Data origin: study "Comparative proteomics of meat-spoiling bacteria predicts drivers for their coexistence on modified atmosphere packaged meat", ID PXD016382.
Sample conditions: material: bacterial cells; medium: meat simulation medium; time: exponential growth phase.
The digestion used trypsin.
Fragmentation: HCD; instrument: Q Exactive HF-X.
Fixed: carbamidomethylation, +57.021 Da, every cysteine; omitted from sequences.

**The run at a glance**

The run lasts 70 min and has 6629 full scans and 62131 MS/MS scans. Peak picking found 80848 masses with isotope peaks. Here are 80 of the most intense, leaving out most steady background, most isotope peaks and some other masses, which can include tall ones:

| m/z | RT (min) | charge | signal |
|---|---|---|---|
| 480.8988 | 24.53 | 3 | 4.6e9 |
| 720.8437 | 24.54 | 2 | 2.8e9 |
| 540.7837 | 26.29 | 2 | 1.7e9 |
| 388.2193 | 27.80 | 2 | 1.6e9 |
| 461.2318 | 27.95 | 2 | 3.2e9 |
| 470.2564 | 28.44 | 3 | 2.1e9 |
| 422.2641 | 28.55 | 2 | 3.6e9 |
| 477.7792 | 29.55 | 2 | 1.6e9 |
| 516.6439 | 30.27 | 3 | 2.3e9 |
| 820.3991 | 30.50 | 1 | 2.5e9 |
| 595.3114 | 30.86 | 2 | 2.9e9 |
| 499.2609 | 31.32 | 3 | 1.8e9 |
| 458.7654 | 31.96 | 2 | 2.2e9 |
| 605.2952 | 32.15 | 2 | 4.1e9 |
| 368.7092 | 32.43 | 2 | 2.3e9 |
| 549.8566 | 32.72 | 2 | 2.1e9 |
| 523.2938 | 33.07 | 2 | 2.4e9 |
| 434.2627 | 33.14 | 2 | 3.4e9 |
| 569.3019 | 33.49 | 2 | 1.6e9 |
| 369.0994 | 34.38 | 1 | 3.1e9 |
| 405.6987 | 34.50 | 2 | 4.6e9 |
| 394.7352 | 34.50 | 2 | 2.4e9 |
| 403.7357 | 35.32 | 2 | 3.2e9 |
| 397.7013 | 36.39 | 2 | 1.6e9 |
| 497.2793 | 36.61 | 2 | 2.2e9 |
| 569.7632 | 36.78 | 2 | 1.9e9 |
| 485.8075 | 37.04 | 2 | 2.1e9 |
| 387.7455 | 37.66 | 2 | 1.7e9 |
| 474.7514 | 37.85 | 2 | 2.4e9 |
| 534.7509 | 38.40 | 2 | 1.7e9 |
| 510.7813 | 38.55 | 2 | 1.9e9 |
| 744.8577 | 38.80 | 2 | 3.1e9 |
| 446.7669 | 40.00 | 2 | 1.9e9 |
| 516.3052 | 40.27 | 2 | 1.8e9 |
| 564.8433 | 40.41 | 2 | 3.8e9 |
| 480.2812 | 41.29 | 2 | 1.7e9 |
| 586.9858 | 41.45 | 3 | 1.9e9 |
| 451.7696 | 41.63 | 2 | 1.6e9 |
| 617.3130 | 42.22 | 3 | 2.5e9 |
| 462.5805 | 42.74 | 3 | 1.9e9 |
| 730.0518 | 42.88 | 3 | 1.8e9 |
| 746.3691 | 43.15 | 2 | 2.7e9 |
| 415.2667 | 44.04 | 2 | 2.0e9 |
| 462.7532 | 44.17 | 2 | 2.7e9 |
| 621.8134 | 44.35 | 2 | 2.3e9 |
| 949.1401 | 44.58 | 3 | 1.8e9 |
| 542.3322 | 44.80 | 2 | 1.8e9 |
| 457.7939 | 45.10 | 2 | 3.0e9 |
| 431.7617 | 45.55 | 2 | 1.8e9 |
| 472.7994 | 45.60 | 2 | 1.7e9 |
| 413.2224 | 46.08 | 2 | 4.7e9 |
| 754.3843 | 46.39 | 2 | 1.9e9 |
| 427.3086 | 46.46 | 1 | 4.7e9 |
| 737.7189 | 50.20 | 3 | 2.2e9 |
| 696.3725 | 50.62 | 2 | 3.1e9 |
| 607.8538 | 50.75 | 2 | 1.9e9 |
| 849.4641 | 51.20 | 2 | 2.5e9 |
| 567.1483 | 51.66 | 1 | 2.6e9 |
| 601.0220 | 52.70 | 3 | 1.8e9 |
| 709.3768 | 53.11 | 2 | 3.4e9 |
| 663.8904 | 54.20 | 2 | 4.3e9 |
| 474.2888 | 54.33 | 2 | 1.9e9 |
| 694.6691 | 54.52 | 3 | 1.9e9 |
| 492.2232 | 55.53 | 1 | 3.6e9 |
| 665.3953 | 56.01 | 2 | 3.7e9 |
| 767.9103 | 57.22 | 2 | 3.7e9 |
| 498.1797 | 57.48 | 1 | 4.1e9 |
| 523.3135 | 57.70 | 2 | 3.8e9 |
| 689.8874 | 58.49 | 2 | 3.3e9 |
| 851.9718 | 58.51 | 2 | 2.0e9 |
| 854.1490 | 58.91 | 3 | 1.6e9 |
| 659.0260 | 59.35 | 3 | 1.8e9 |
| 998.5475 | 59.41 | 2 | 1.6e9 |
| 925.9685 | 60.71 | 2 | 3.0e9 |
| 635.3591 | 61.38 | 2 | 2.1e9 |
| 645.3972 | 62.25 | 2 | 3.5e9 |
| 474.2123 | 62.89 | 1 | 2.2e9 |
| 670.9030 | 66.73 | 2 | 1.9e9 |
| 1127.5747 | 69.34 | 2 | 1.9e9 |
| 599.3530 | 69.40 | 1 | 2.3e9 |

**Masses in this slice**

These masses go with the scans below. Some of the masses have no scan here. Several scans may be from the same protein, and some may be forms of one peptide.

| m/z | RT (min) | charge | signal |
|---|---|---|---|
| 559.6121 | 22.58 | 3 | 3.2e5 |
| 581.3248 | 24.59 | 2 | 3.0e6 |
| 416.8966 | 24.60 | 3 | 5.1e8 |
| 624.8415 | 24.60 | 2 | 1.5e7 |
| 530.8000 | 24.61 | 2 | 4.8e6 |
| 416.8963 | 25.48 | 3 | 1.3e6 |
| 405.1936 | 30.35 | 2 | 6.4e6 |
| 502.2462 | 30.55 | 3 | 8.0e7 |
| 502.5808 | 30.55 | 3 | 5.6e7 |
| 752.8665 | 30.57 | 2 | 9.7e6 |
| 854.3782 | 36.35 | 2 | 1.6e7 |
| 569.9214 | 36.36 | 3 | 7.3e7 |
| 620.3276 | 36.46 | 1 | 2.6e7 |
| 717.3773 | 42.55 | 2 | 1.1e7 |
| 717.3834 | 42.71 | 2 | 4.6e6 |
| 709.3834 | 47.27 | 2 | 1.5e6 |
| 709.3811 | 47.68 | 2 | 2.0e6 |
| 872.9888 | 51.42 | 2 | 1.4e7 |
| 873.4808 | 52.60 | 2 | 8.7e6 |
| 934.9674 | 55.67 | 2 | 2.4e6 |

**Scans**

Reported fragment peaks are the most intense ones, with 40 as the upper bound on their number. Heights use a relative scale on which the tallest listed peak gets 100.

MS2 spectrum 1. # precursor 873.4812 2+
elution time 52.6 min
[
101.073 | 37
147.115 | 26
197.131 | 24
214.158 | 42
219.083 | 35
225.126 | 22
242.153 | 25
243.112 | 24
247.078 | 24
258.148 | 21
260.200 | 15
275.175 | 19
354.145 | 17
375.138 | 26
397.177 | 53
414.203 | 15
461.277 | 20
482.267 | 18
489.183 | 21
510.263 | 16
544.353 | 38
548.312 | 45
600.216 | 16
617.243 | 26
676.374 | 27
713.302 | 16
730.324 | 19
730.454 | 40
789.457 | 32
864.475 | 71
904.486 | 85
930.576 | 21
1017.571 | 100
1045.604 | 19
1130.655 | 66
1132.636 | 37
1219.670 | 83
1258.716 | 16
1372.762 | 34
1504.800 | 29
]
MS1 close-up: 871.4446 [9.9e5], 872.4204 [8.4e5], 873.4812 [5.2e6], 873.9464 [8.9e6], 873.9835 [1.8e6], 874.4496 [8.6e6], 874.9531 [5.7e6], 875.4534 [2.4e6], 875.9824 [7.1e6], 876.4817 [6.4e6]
Match: QLN(deam)GLSSDTVSVGQVLK, probability 0.98
What each peak is:
[
101.073 | 37 a(1)
147.115 | 26 y(1)
197.131 | 24 ?
214.158 | 42 a(2)
219.083 | 35 ?
225.126 | 22 b(2)-NH3
242.153 | 25 b(2)
243.112 | 24 ?
247.078 | 24 ?
258.148 | 21 internal-GLS
260.200 | 15 y(2)
275.175 | 19 ?
354.145 | 17 ?
375.138 | 26 ?
397.177 | 53 b(4)-NH3
414.203 | 15 b(4)
461.277 | 20 ?
482.267 | 18 ?
489.183 | 21 ?
510.263 | 16 b(5)-NH3
544.353 | 38 y(5)
548.312 | 45 ?
600.216 | 16 ?
617.243 | 26 ?
676.374 | 27 ?
713.302 | 16 ?
730.324 | 19 ?
730.454 | 40 y(7)
789.457 | 32 ?
864.475 | 71 precursor-H2O(2+)
904.486 | 85 ?
930.576 | 21 y(9)
1017.571 | 100 ?
1045.604 | 19 y(10)
1130.655 | 66 ?
1132.636 | 37 y(11)
1219.670 | 83 y(12)
1258.716 | 16 ?
1372.762 | 34 ?
1504.800 | 29 y(15)
]

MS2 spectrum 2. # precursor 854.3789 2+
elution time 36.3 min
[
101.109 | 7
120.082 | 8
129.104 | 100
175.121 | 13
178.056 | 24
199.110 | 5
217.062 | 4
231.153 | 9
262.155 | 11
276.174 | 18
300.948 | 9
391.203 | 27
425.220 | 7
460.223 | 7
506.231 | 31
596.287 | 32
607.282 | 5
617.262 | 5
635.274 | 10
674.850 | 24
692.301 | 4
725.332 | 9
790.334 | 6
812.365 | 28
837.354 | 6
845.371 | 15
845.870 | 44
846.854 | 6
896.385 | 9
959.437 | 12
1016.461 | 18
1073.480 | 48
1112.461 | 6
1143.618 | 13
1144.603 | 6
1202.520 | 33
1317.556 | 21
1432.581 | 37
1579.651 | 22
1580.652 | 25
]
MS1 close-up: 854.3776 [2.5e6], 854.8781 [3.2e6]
Match: KFDDEGGFSEGNYSR, probability 0.99
What each peak is:
[
101.109 | 7 a(1)
120.082 | 8 F immonium
129.104 | 100 ?
175.121 | 13 y(1)
178.056 | 24 ?
199.110 | 5 ?
217.062 | 4 ?
231.153 | 9 ?
262.155 | 11 y(2)
276.174 | 18 b(2)
300.948 | 9 ?
391.203 | 27 b(3)
425.220 | 7 y(3)
460.223 | 7 ?
506.231 | 31 b(4)
596.287 | 32 y(5)
607.282 | 5 a(5)
617.262 | 5 b(5)-H2O
635.274 | 10 b(5)
674.850 | 24 ?
692.301 | 4 b(6)
725.332 | 9 y(6)
790.334 | 6 y(14)(2+)
812.365 | 28 y(7)
837.354 | 6 ?
845.371 | 15 precursor-H2O(2+)
845.870 | 44 precursor-NH3(2+)
846.854 | 6 ?
896.385 | 9 b(8)
959.437 | 12 y(8)
1016.461 | 18 y(9)
1073.480 | 48 y(10)
1112.461 | 6 b(10)
1143.618 | 13 ?
1144.603 | 6 ?
1202.520 | 33 y(11)
1317.556 | 21 y(12)
1432.581 | 37 y(13)
1579.651 | 22 y(14)
1580.652 | 25 y(14) iso1
]

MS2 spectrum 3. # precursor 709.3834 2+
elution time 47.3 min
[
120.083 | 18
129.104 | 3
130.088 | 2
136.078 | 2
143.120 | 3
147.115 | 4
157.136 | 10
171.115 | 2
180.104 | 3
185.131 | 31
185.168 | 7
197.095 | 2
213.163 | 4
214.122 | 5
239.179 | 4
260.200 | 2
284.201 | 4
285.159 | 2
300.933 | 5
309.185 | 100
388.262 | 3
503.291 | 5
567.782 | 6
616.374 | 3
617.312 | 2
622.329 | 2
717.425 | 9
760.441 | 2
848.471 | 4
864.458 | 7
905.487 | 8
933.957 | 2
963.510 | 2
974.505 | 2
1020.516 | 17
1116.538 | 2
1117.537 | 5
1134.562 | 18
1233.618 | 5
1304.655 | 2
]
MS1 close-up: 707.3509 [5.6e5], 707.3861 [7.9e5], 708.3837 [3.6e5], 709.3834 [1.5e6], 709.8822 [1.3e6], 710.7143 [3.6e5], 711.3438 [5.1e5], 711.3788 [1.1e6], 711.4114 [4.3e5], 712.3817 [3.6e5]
Match: IAVNN(deam)GMTLDQIK, probability 0.99
What each peak is:
[
120.083 | 18 ?
129.104 | 3 y(1)-H2O
130.088 | 2 y(1)-NH3
136.078 | 2 ?
143.120 | 3 internal-AV-CO
147.115 | 4 y(1)
157.136 | 10 a(2)
171.115 | 2 internal-AV
180.104 | 3 ?
185.131 | 31 b(2)
185.168 | 7 ?
197.095 | 2 ?
213.163 | 4 ?
214.122 | 5 internal-VN
239.179 | 4 ?
260.200 | 2 y(2)
284.201 | 4 b(3)
285.159 | 2 internal-AVN
300.933 | 5 ?
309.185 | 100 ?
388.262 | 3 y(3)
503.291 | 5 y(4)
567.782 | 6 y(10)(2+)
616.374 | 3 y(5)
617.312 | 2 y(11)(2+)
622.329 | 2 ?
717.425 | 9 y(6)
760.441 | 2 ?
848.471 | 4 y(7)
864.458 | 7 ?
905.487 | 8 y(8)
933.957 | 2 ?
963.510 | 2 ?
974.505 | 2 ?
1020.516 | 17 y(9)
1116.538 | 2 ?
1117.537 | 5 y(10)-NH3
1134.562 | 18 y(10)
1233.618 | 5 y(11)
1304.655 | 2 y(12)
]

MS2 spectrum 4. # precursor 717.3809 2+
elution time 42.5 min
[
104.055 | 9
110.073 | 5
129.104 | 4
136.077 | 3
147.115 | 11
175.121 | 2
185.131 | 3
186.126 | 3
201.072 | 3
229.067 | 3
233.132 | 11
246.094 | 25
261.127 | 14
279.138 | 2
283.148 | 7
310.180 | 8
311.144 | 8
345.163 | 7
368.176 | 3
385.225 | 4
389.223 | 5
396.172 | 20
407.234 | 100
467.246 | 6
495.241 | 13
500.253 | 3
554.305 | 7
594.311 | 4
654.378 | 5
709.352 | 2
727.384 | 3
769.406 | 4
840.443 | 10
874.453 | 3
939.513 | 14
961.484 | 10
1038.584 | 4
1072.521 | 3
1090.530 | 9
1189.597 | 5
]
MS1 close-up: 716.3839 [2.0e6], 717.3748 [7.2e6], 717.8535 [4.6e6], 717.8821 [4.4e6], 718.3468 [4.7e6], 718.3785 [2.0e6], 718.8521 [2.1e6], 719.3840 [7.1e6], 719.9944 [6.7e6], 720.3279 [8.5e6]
Match: unidentified

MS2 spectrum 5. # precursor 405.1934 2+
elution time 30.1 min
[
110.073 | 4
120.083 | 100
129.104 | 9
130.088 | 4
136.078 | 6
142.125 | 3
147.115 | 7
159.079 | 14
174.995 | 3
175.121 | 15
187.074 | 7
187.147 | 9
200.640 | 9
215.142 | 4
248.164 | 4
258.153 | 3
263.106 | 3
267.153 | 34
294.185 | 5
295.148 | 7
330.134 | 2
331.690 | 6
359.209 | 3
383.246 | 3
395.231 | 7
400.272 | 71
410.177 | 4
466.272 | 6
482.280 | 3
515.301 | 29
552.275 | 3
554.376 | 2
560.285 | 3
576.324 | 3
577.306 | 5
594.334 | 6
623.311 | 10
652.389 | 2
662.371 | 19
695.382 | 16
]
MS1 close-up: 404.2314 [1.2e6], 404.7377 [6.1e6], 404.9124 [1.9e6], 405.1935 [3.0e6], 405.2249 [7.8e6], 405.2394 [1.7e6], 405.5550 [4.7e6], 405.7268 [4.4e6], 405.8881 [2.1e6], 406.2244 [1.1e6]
Match: DAAEEFK, probability 0.95
What each peak is:
[
110.073 | 4 ?
120.083 | 100 F immonium
129.104 | 9 y(1)-H2O
130.088 | 4 y(1)-NH3
136.078 | 6 ?
142.125 | 3 ?
147.115 | 7 y(1)
159.079 | 14 a(2)
174.995 | 3 ?
175.121 | 15 ?
187.074 | 7 b(2)
187.147 | 9 ?
200.640 | 9 ?
215.142 | 4 ?
248.164 | 4 ?
258.153 | 3 ?
263.106 | 3 ?
267.153 | 34 ?
294.185 | 5 y(2)
295.148 | 7 ?
330.134 | 2 internal-AEE
331.690 | 6 ?
359.209 | 3 ?
383.246 | 3 ?
395.231 | 7 ?
400.272 | 71 ?
410.177 | 4 ?
466.272 | 6 ?
482.280 | 3 ?
515.301 | 29 ?
552.275 | 3 y(4)
554.376 | 2 ?
560.285 | 3 ?
576.324 | 3 ?
577.306 | 5 ?
594.334 | 6 ?
623.311 | 10 y(5)
652.389 | 2 ?
662.371 | 19 ?
695.382 | 16 ?
]

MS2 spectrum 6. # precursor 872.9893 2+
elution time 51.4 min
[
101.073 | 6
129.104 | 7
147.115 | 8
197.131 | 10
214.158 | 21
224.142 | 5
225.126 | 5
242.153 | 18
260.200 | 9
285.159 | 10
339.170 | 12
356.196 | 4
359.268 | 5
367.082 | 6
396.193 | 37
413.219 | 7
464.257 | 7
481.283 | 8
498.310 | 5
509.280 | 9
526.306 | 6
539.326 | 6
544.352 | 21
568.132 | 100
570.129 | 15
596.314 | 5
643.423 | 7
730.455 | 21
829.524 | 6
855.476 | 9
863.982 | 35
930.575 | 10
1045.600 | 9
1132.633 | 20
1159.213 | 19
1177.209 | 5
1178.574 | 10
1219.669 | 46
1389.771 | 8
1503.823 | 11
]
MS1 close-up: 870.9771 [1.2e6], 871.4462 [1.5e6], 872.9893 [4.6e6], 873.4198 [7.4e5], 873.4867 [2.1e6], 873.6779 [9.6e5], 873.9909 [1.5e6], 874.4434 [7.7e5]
Relative to scan 1, this peptide measures about 0.98 Da lighter. Recurring here: scan 1's y(1), y(2), y(5), y(7), y(9), y(10), y(11) and y(12). Shifted by that mass: that scan's b(4) to 413.219, y(15) to 1503.823.
Match: QLNGLSSDTVSVGQVLK, probability 0.99
What each peak is:
[
101.073 | 6 a(1)
129.104 | 7 y(1)-H2O
147.115 | 8 y(1)
197.131 | 10 ?
214.158 | 21 a(2)
224.142 | 5 b(2)-H2O
225.126 | 5 b(2)-NH3
242.153 | 18 b(2)
260.200 | 9 y(2)
285.159 | 10 internal-LNG
339.170 | 12 b(3)-NH3
356.196 | 4 b(3)
359.268 | 5 y(3)
367.082 | 6 ?
396.193 | 37 b(4)-NH3
413.219 | 7 b(4)
464.257 | 7 ?
481.283 | 8 ?
498.310 | 5 a(5)
509.280 | 9 b(5)-NH3
526.306 | 6 b(5)
539.326 | 6 ?
544.352 | 21 y(5)
568.132 | 100 ?
570.129 | 15 ?
596.314 | 5 b(6)-NH3
643.423 | 7 y(6)
730.455 | 21 y(7)
829.524 | 6 y(8)
855.476 | 9 ?
863.982 | 35 precursor-H2O(2+)
930.575 | 10 y(9)
1045.600 | 9 y(10)
1132.633 | 20 y(11)
1159.213 | 19 ?
1177.209 | 5 ?
1178.574 | 10 ?
1219.669 | 46 y(12)
1389.771 | 8 y(14)
1503.823 | 11 y(15)
]

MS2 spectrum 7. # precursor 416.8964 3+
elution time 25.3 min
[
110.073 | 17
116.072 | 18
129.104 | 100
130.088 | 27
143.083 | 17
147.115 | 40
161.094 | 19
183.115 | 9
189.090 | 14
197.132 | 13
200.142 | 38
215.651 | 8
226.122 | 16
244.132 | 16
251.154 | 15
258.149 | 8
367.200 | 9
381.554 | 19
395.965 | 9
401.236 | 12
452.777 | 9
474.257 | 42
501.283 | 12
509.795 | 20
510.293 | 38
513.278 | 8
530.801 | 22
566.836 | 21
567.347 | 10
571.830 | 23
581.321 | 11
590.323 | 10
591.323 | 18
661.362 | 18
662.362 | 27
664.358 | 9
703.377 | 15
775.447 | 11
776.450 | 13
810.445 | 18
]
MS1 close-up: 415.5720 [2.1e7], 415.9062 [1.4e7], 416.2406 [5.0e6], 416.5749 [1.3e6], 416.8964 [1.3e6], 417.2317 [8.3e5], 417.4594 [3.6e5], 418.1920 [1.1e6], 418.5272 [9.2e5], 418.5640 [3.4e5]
Match: STLHGYKDTVK, probability 0.99
What each peak is:
[
110.073 | 17 H immonium
116.072 | 18 ?
129.104 | 100 y(1)-H2O
130.088 | 27 y(1)-NH3
143.083 | 17 ?
147.115 | 40 y(1)
161.094 | 19 a(2)
183.115 | 9 ?
189.090 | 14 b(2)
197.132 | 13 ?
200.142 | 38 ?
215.651 | 8 ?
226.122 | 16 ?
244.132 | 16 ?
251.154 | 15 ?
258.149 | 8 ?
367.200 | 9 ?
381.554 | 19 ?
395.965 | 9 ?
401.236 | 12 ?
452.777 | 9 ?
474.257 | 42 y(8)(2+)
501.283 | 12 ?
509.795 | 20 ?
510.293 | 38 ?
513.278 | 8 ?
530.801 | 22 y(9)(2+)
566.836 | 21 ?
567.347 | 10 ?
571.830 | 23 ?
581.321 | 11 y(10)(2+)
590.323 | 10 ?
591.323 | 18 ?
661.362 | 18 ?
662.362 | 27 ?
664.358 | 9 ?
703.377 | 15 ?
775.447 | 11 ?
776.450 | 13 ?
810.445 | 18 y(7)
]

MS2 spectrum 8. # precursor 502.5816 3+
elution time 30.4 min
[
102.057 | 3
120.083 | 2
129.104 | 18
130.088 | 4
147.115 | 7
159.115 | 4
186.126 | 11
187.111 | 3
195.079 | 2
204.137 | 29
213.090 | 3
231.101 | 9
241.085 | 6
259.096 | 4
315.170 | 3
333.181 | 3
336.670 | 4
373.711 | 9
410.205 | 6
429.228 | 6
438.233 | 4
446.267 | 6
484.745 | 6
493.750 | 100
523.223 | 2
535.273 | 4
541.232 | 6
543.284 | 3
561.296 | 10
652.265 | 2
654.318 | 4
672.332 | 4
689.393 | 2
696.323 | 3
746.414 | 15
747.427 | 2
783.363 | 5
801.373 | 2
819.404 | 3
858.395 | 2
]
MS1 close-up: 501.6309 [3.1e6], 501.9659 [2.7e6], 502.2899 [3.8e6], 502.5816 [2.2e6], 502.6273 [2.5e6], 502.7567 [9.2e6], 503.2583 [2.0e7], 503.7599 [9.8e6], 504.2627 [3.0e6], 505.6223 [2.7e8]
Match: IDDQQKEEAWSR as its M+1 isotope, probability 0.55; else HIGEAGFSIEMEGK as its M+1 isotope, probability 0.05; else other, probability 0.40
What each peak is, taking the likeliest candidate:
[
102.057 | 3 ?
120.083 | 2 ?
129.104 | 18 ?
130.088 | 4 ?
147.115 | 7 ?
159.115 | 4 ?
186.126 | 11 ?
187.111 | 3 ?
195.079 | 2 ?
204.137 | 29 ?
213.090 | 3 ?
231.101 | 9 ?
241.085 | 6 ?
259.096 | 4 ?
315.170 | 3 ?
333.181 | 3 ?
336.670 | 4 ?
373.711 | 9 ?
410.205 | 6 ?
429.228 | 6 ?
438.233 | 4 ?
446.267 | 6 ?
484.745 | 6 ?
493.750 | 100 ?
523.223 | 2 ?
535.273 | 4 ?
541.232 | 6 ?
543.284 | 3 ?
561.296 | 10 ?
652.265 | 2 ?
654.318 | 4 ?
672.332 | 4 ?
689.393 | 2 ?
696.323 | 3 y(11)(2+)
746.414 | 15 ?
747.427 | 2 ?
783.363 | 5 ?
801.373 | 2 ?
819.404 | 3 ?
858.395 | 2 ?
]

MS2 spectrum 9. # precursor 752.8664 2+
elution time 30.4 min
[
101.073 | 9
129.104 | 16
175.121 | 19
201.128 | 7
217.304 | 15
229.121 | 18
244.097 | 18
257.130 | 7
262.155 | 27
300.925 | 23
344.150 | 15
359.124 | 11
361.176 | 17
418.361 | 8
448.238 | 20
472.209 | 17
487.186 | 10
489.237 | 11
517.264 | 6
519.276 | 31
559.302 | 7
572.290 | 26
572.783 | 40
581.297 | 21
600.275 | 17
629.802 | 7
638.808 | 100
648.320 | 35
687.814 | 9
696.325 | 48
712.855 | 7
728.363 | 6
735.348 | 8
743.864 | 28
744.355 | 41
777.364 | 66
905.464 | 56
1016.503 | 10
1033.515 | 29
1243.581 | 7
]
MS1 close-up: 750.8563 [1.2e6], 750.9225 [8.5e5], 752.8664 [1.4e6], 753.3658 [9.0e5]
Match: IDDQQKEEAWSR, probability 0.99
What each peak is:
[
101.073 | 9 Q immonium
129.104 | 16 ?
175.121 | 19 y(1)
201.128 | 7 a(2)
217.304 | 15 ?
229.121 | 18 b(2)
244.097 | 18 internal-DQ
257.130 | 7 internal-QQ
262.155 | 27 y(2)
300.925 | 23 ?
344.150 | 15 b(3)
359.124 | 11 internal-DDQ
361.176 | 17 ?
418.361 | 8 ?
448.238 | 20 y(3)
472.209 | 17 b(4)
487.186 | 10 internal-DDQQ
489.237 | 11 ?
517.264 | 6 y(8)(2+)
519.276 | 31 y(4)
559.302 | 7 ?
572.290 | 26 y(9)-H2O(2+)
572.783 | 40 y(9)-NH3(2+)
581.297 | 21 y(9)(2+)
600.275 | 17 b(5)
629.802 | 7 y(10)-H2O(2+)
638.808 | 100 y(10)(2+)
648.320 | 35 y(5)
687.814 | 9 y(11)-NH3(2+)
696.325 | 48 y(11)(2+)
712.855 | 7 ?
728.363 | 6 b(6)
735.348 | 8 ?
743.864 | 28 precursor-H2O(2+)
744.355 | 41 precursor-NH3(2+)
777.364 | 66 y(6)
905.464 | 56 y(7)
1016.503 | 10 y(8)-NH3
1033.515 | 29 y(8)
1243.581 | 7 b(10)
]

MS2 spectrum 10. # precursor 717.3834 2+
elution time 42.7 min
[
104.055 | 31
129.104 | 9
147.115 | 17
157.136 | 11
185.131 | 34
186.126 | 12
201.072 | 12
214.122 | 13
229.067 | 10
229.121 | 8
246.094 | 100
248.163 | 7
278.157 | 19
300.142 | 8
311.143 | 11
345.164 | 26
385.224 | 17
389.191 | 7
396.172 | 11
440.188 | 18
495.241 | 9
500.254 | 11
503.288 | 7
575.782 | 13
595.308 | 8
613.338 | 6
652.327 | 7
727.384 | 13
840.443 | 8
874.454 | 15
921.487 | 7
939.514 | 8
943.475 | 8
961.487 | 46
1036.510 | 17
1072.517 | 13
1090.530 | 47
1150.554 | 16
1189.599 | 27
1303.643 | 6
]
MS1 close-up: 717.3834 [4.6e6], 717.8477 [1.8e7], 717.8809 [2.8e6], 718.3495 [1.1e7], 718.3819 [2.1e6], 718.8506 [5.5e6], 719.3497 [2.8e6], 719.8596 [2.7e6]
Against scan 3, the neutral mass is about 16.00 Da heavier. Recurring here: that scan's b(2), y(1) and y(4). Shifted by that mass, divided by the ion's charge: scan 3's y(8) to 921.487, y(9) to 1036.510, y(10) to 1150.554, y(10)(2+) to 575.782.
Match: IAVNN(deam)GM(ox)TLDQIK, probability 0.98
What each peak is:
[
104.055 | 31 M immonium
129.104 | 9 y(1)-H2O
147.115 | 17 y(1)
157.136 | 11 a(2)
185.131 | 34 b(2)
186.126 | 12 ?
201.072 | 12 ?
214.122 | 13 ?
229.067 | 10 ?
229.121 | 8 ?
246.094 | 100 ?
248.163 | 7 ?
278.157 | 19 ?
300.142 | 8 ?
311.143 | 11 ?
345.164 | 26 ?
385.224 | 17 ?
389.191 | 7 ?
396.172 | 11 ?
440.188 | 18 ?
495.241 | 9 ?
500.254 | 11 ?
503.288 | 7 y(4)
575.782 | 13 y(10)(2+)
595.308 | 8 ?
613.338 | 6 ?
652.327 | 7 y(12)-NH3(2+)
727.384 | 13 ?
840.443 | 8 ?
874.454 | 15 ?
921.487 | 7 y(8)
939.514 | 8 ?
943.475 | 8 ?
961.487 | 46 ?
1036.510 | 17 y(9)
1072.517 | 13 ?
1090.530 | 47 ?
1150.554 | 16 y(10)
1189.599 | 27 ?
1303.643 | 6 y(12)-NH3
]

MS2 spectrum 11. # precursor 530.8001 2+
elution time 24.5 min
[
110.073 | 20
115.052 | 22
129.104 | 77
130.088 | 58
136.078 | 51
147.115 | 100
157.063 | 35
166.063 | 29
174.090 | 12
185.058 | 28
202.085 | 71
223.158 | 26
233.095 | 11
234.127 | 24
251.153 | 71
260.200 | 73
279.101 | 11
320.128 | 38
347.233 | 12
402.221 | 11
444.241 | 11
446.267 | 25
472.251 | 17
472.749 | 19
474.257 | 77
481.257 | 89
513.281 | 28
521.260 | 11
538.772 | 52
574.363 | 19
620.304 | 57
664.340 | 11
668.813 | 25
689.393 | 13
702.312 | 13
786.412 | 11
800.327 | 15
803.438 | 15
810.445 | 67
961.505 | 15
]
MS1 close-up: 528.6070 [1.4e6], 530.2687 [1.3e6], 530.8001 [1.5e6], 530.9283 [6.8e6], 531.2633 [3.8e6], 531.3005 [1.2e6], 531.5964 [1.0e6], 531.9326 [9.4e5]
Against scan 7, the neutral mass is about 188.08 Da lighter. Shared peaks include scan 7's y(1), y(7) and y(8)(2+).
Match: LHGYKDTVK, probability 0.99
What each peak is:
[
110.073 | 20 H immonium
115.052 | 22 ?
129.104 | 77 y(1)-H2O
130.088 | 58 y(1)-NH3
136.078 | 51 Y immonium
147.115 | 100 y(1)
157.063 | 35 ?
166.063 | 29 ?
174.090 | 12 ?
185.058 | 28 ?
202.085 | 71 ?
223.158 | 26 a(2)
233.095 | 11 ?
234.127 | 24 ?
251.153 | 71 b(2)
260.200 | 73 ?
279.101 | 11 ?
320.128 | 38 ?
347.233 | 12 y(3)
402.221 | 11 ?
444.241 | 11 ?
446.267 | 25 ?
472.251 | 17 ?
472.749 | 19 ?
474.257 | 77 y(8)(2+)
481.257 | 89 ?
513.281 | 28 ?
521.260 | 11 ?
538.772 | 52 ?
574.363 | 19 ?
620.304 | 57 ?
664.340 | 11 ?
668.813 | 25 ?
689.393 | 13 ?
702.312 | 13 ?
786.412 | 11 ?
800.327 | 15 ?
803.438 | 15 ?
810.445 | 67 y(7)
961.505 | 15 ?
]

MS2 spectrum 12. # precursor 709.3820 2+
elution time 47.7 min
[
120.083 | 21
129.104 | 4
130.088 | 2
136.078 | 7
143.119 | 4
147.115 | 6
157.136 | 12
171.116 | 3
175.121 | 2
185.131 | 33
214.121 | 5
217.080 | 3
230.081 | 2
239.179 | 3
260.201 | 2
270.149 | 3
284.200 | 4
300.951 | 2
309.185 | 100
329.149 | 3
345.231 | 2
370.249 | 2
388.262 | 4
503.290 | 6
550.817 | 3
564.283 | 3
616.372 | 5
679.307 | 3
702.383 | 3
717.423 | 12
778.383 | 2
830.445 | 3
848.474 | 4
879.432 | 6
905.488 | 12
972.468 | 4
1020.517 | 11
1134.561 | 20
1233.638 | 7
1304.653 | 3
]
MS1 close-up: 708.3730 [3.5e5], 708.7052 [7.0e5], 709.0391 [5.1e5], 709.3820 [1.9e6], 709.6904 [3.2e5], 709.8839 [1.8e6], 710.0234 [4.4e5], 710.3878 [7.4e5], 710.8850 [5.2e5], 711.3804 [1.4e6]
Same precursor as scan 3 and at about the same time. Recurring here: scan 3's y(4), y(5), y(6), y(7), y(8), y(9), y(10) and y(11).
Match: IAVNN(deam)GMTLDQIK, probability 0.99
What each peak is:
[
120.083 | 21 ?
129.104 | 4 y(1)-H2O
130.088 | 2 y(1)-NH3
136.078 | 7 ?
143.119 | 4 internal-AV-CO
147.115 | 6 y(1)
157.136 | 12 a(2)
171.116 | 3 internal-AV
175.121 | 2 ?
185.131 | 33 b(2)
214.121 | 5 internal-VN
217.080 | 3 ?
230.081 | 2 internal-NN(deam)
239.179 | 3 ?
260.201 | 2 y(2)
270.149 | 3 ?
284.200 | 4 b(3)
300.951 | 2 ?
309.185 | 100 ?
329.149 | 3 internal-VNN(deam)
345.231 | 2 ?
370.249 | 2 y(3)-H2O
388.262 | 4 y(3)
503.290 | 6 y(4)
550.817 | 3 ?
564.283 | 3 ?
616.372 | 5 y(5)
679.307 | 3 ?
702.383 | 3 ?
717.423 | 12 y(6)
778.383 | 2 ?
830.445 | 3 ?
848.474 | 4 y(7)
879.432 | 6 ?
905.488 | 12 y(8)
972.468 | 4 ?
1020.517 | 11 y(9)
1134.561 | 20 y(10)
1233.638 | 7 y(11)
1304.653 | 3 ?
]

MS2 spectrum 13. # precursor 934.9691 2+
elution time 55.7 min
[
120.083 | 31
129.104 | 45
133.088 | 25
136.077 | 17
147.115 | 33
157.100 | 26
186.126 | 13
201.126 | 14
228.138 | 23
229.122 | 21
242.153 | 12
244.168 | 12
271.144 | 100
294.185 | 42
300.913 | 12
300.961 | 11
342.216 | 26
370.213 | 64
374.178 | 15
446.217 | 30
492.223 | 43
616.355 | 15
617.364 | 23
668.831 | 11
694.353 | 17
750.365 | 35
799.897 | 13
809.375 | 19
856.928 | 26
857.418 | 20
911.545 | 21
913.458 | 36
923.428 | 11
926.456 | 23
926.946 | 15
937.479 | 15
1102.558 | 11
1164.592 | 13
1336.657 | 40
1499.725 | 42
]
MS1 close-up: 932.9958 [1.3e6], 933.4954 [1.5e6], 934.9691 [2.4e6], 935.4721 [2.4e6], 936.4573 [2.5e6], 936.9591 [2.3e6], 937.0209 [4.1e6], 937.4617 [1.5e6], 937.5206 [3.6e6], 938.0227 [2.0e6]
Match: (carb)-INVYGDNLKDAAEEFK, probability 0.85; else other, probability 0.15
What each peak is:
[
120.083 | 31 F immonium
129.104 | 45 a(1)
133.088 | 25 ?
136.077 | 17 Y immonium
147.115 | 33 y(1)
157.100 | 26 b(1)
186.126 | 13 ?
201.126 | 14 ?
228.138 | 23 internal-NL
229.122 | 21 ?
242.153 | 12 ?
244.168 | 12 ?
271.144 | 100 b(2)
294.185 | 42 y(2)
300.913 | 12 ?
300.961 | 11 ?
342.216 | 26 a(3)
370.213 | 64 b(3)
374.178 | 15 ?
446.217 | 30 ?
492.223 | 43 ?
616.355 | 15 ?
617.364 | 23 ?
668.831 | 11 y(12)(2+)
694.353 | 17 y(6)
750.365 | 35 y(13)(2+)
799.897 | 13 y(14)(2+)
809.375 | 19 y(7)
856.928 | 26 y(15)(2+)
857.418 | 20 ?
911.545 | 21 ?
913.458 | 36 ?
923.428 | 11 ?
926.456 | 23 precursor-NH3(2+)
926.946 | 15 ?
937.479 | 15 y(8)
1102.558 | 11 ?
1164.592 | 13 y(10)
1336.657 | 40 y(12)
1499.725 | 42 y(13)
]

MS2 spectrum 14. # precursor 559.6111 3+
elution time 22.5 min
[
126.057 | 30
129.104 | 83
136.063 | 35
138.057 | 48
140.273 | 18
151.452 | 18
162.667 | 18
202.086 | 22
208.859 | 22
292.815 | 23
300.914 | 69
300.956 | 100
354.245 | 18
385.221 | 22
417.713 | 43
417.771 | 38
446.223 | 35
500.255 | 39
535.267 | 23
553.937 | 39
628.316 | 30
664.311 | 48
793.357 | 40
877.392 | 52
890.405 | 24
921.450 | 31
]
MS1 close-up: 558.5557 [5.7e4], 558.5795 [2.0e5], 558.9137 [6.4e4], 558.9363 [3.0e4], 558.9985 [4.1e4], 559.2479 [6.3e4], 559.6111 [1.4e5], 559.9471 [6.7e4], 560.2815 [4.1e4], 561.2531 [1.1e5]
Match: RIDDQQKEEAW(ox)SR, probability 0.70; else other, probability 0.30
What each peak is:
[
126.057 | 30 ?
129.104 | 83 ?
136.063 | 35 ?
138.057 | 48 ?
140.273 | 18 ?
151.452 | 18 ?
162.667 | 18 ?
202.086 | 22 ?
208.859 | 22 ?
292.815 | 23 ?
300.914 | 69 ?
300.956 | 100 ?
354.245 | 18 ?
385.221 | 22 b(3)
417.713 | 43 ?
417.771 | 38 ?
446.223 | 35 y(3)-H2O
500.255 | 39 b(4)
535.267 | 23 y(4)
553.937 | 39 precursor-NH3(3+)
628.316 | 30 b(5)
664.311 | 48 y(5)
793.357 | 40 y(6)
877.392 | 52 ?
890.405 | 24 ?
921.450 | 31 y(7)
]

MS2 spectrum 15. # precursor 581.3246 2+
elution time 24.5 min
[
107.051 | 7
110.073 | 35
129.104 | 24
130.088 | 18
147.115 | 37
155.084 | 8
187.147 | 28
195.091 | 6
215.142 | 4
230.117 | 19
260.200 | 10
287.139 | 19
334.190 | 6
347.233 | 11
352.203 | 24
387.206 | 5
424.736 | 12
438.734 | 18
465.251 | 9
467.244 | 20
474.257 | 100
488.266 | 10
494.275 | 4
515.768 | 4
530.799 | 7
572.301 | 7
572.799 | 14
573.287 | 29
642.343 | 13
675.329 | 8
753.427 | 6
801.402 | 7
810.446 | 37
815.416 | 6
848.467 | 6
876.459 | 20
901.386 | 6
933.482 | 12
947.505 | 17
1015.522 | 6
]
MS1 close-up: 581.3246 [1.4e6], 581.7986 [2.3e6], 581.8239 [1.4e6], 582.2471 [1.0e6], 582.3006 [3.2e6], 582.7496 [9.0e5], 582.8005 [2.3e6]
Relative to scan 7, this peptide measures about 87.03 Da lighter. Shared peaks include scan 7's y(1), y(7), y(8)(2+) and y(9)(2+).
Match: TLHGYKDTVK, probability 0.99
What each peak is:
[
107.051 | 7 ?
110.073 | 35 H immonium
129.104 | 24 y(1)-H2O
130.088 | 18 y(1)-NH3
147.115 | 37 y(1)
155.084 | 8 ?
187.147 | 28 a(2)
195.091 | 6 internal-HG
215.142 | 4 b(2)
230.117 | 19 ?
260.200 | 10 ?
287.139 | 19 ?
334.190 | 6 b(3)-H2O
347.233 | 11 y(3)
352.203 | 24 b(3)
387.206 | 5 ?
424.736 | 12 ?
438.734 | 18 ?
465.251 | 9 y(8)-H2O(2+)
467.244 | 20 ?
474.257 | 100 y(8)(2+)
488.266 | 10 ?
494.275 | 4 ?
515.768 | 4 ?
530.799 | 7 y(9)(2+)
572.301 | 7 ?
572.799 | 14 ?
573.287 | 29 ?
642.343 | 13 ?
675.329 | 8 ?
753.427 | 6 y(6)
801.402 | 7 ?
810.446 | 37 y(7)
815.416 | 6 b(7)
848.467 | 6 ?
876.459 | 20 ?
901.386 | 6 ?
933.482 | 12 ?
947.505 | 17 y(8)
1015.522 | 6 ?
]

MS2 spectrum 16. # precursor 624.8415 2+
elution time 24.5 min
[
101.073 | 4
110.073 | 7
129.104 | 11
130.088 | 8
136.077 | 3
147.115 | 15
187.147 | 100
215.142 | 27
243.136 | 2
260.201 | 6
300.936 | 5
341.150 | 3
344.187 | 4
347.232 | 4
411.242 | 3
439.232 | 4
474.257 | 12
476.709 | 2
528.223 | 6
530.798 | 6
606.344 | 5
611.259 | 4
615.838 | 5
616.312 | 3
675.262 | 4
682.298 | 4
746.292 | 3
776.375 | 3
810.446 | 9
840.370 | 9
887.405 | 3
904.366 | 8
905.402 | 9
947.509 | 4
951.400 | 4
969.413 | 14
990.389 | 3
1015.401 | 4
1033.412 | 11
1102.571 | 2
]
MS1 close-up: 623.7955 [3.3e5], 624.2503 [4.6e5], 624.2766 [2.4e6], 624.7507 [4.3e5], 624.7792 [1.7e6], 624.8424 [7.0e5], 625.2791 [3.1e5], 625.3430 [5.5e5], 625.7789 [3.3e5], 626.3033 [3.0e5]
Same neutral mass as scan 7, at another charge. Recurring here: that scan's y(1), y(7), y(8)(2+) and y(9)(2+).
Match: STLHGYKDTVK, probability 0.99
What each peak is:
[
101.073 | 4 ?
110.073 | 7 H immonium
129.104 | 11 y(1)-H2O
130.088 | 8 y(1)-NH3
136.077 | 3 Y immonium
147.115 | 15 y(1)
187.147 | 100 ?
215.142 | 27 ?
243.136 | 2 ?
260.201 | 6 ?
300.936 | 5 ?
341.150 | 3 ?
344.187 | 4 ?
347.232 | 4 y(3)
411.242 | 3 a(4)
439.232 | 4 b(4)
474.257 | 12 y(8)(2+)
476.709 | 2 ?
528.223 | 6 ?
530.798 | 6 y(9)(2+)
606.344 | 5 ?
611.259 | 4 ?
615.838 | 5 precursor-H2O(2+)
616.312 | 3 ?
675.262 | 4 ?
682.298 | 4 ?
746.292 | 3 ?
776.375 | 3 ?
810.446 | 9 y(7)
840.370 | 9 ?
887.405 | 3 ?
904.366 | 8 ?
905.402 | 9 ?
947.509 | 4 y(8)
951.400 | 4 ?
969.413 | 14 ?
990.389 | 3 ?
1015.401 | 4 ?
1033.412 | 11 ?
1102.571 | 2 b(10)
]

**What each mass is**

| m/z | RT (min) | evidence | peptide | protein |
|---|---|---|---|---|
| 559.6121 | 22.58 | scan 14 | RIDDQQKEEAW(ox)SR (uncertain) | LysM peptidoglycan-binding domain-containing protein (A0AAW9KE95), if the peptide is right |
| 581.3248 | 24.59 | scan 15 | TLHGYKDTVK | YtxH domain-containing protein (A0AAW9JV24) |
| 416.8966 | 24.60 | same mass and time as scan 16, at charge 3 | STLHGYKDTVK | YtxH domain-containing protein (A0AAW9JV24) |
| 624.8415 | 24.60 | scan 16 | STLHGYKDTVK | YtxH domain-containing protein (A0AAW9JV24) |
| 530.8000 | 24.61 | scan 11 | LHGYKDTVK | YtxH domain-containing protein (A0AAW9JV24) |
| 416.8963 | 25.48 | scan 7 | STLHGYKDTVK | YtxH domain-containing protein (A0AAW9JV24) |
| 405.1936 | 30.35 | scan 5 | DAAEEFK | YtxH domain-containing protein (A0AAW9JV24) |
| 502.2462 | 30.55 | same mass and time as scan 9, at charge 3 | IDDQQKEEAWSR | LysM peptidoglycan-binding domain-containing protein (A0AAW9KE95) |
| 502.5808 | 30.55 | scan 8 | IDDQQKEEAWSR as its M+1 isotope (uncertain) | LysM peptidoglycan-binding domain-containing protein (A0AAW9KE95), if the peptide is right |
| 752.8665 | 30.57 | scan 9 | IDDQQKEEAWSR | LysM peptidoglycan-binding domain-containing protein (A0AAW9KE95) |
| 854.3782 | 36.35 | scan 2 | KFDDEGGFSEGNYSR | LysM peptidoglycan-binding domain-containing protein (A0AAW9KE95) |
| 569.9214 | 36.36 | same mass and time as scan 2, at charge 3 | KFDDEGGFSEGNYSR | LysM peptidoglycan-binding domain-containing protein (A0AAW9KE95) |
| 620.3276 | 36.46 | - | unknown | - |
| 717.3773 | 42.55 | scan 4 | unknown | - |
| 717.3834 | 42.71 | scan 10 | IAVNN(deam)GM(ox)TLDQIK | LysM peptidoglycan-binding domain-containing protein (A0AAW9KE95) |
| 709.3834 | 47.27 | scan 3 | IAVNN(deam)GMTLDQIK | LysM peptidoglycan-binding domain-containing protein (A0AAW9KE95) |
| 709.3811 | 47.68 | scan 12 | IAVNN(deam)GMTLDQIK | LysM peptidoglycan-binding domain-containing protein (A0AAW9KE95) |
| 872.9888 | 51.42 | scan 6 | QLNGLSSDTVSVGQVLK | LysM peptidoglycan-binding domain-containing protein (A0AAW9KE95) |
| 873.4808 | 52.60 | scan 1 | QLN(deam)GLSSDTVSVGQVLK | LysM peptidoglycan-binding domain-containing protein (A0AAW9KE95) |
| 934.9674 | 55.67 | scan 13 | (carb)-INVYGDNLKDAAEEFK | YtxH domain-containing protein (A0AAW9JV24) |

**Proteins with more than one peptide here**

- Scans 1, 2, 3, 6, 9, 10 and 12: 4 peptides of LysM peptidoglycan-binding domain-containing protein (RAK27_17495, A0AAW9KE95). These scans cover residues 6-32 and 162-191 of its 193 residues. Scans 8 and 14 may belong here too.
- Scans 5, 7, 11, 13, 15 and 16: 5 peptides of YtxH domain-containing protein (RAK27_12110, A0AAW9JV24). These scans cover residues 85-111 of its 116 residues.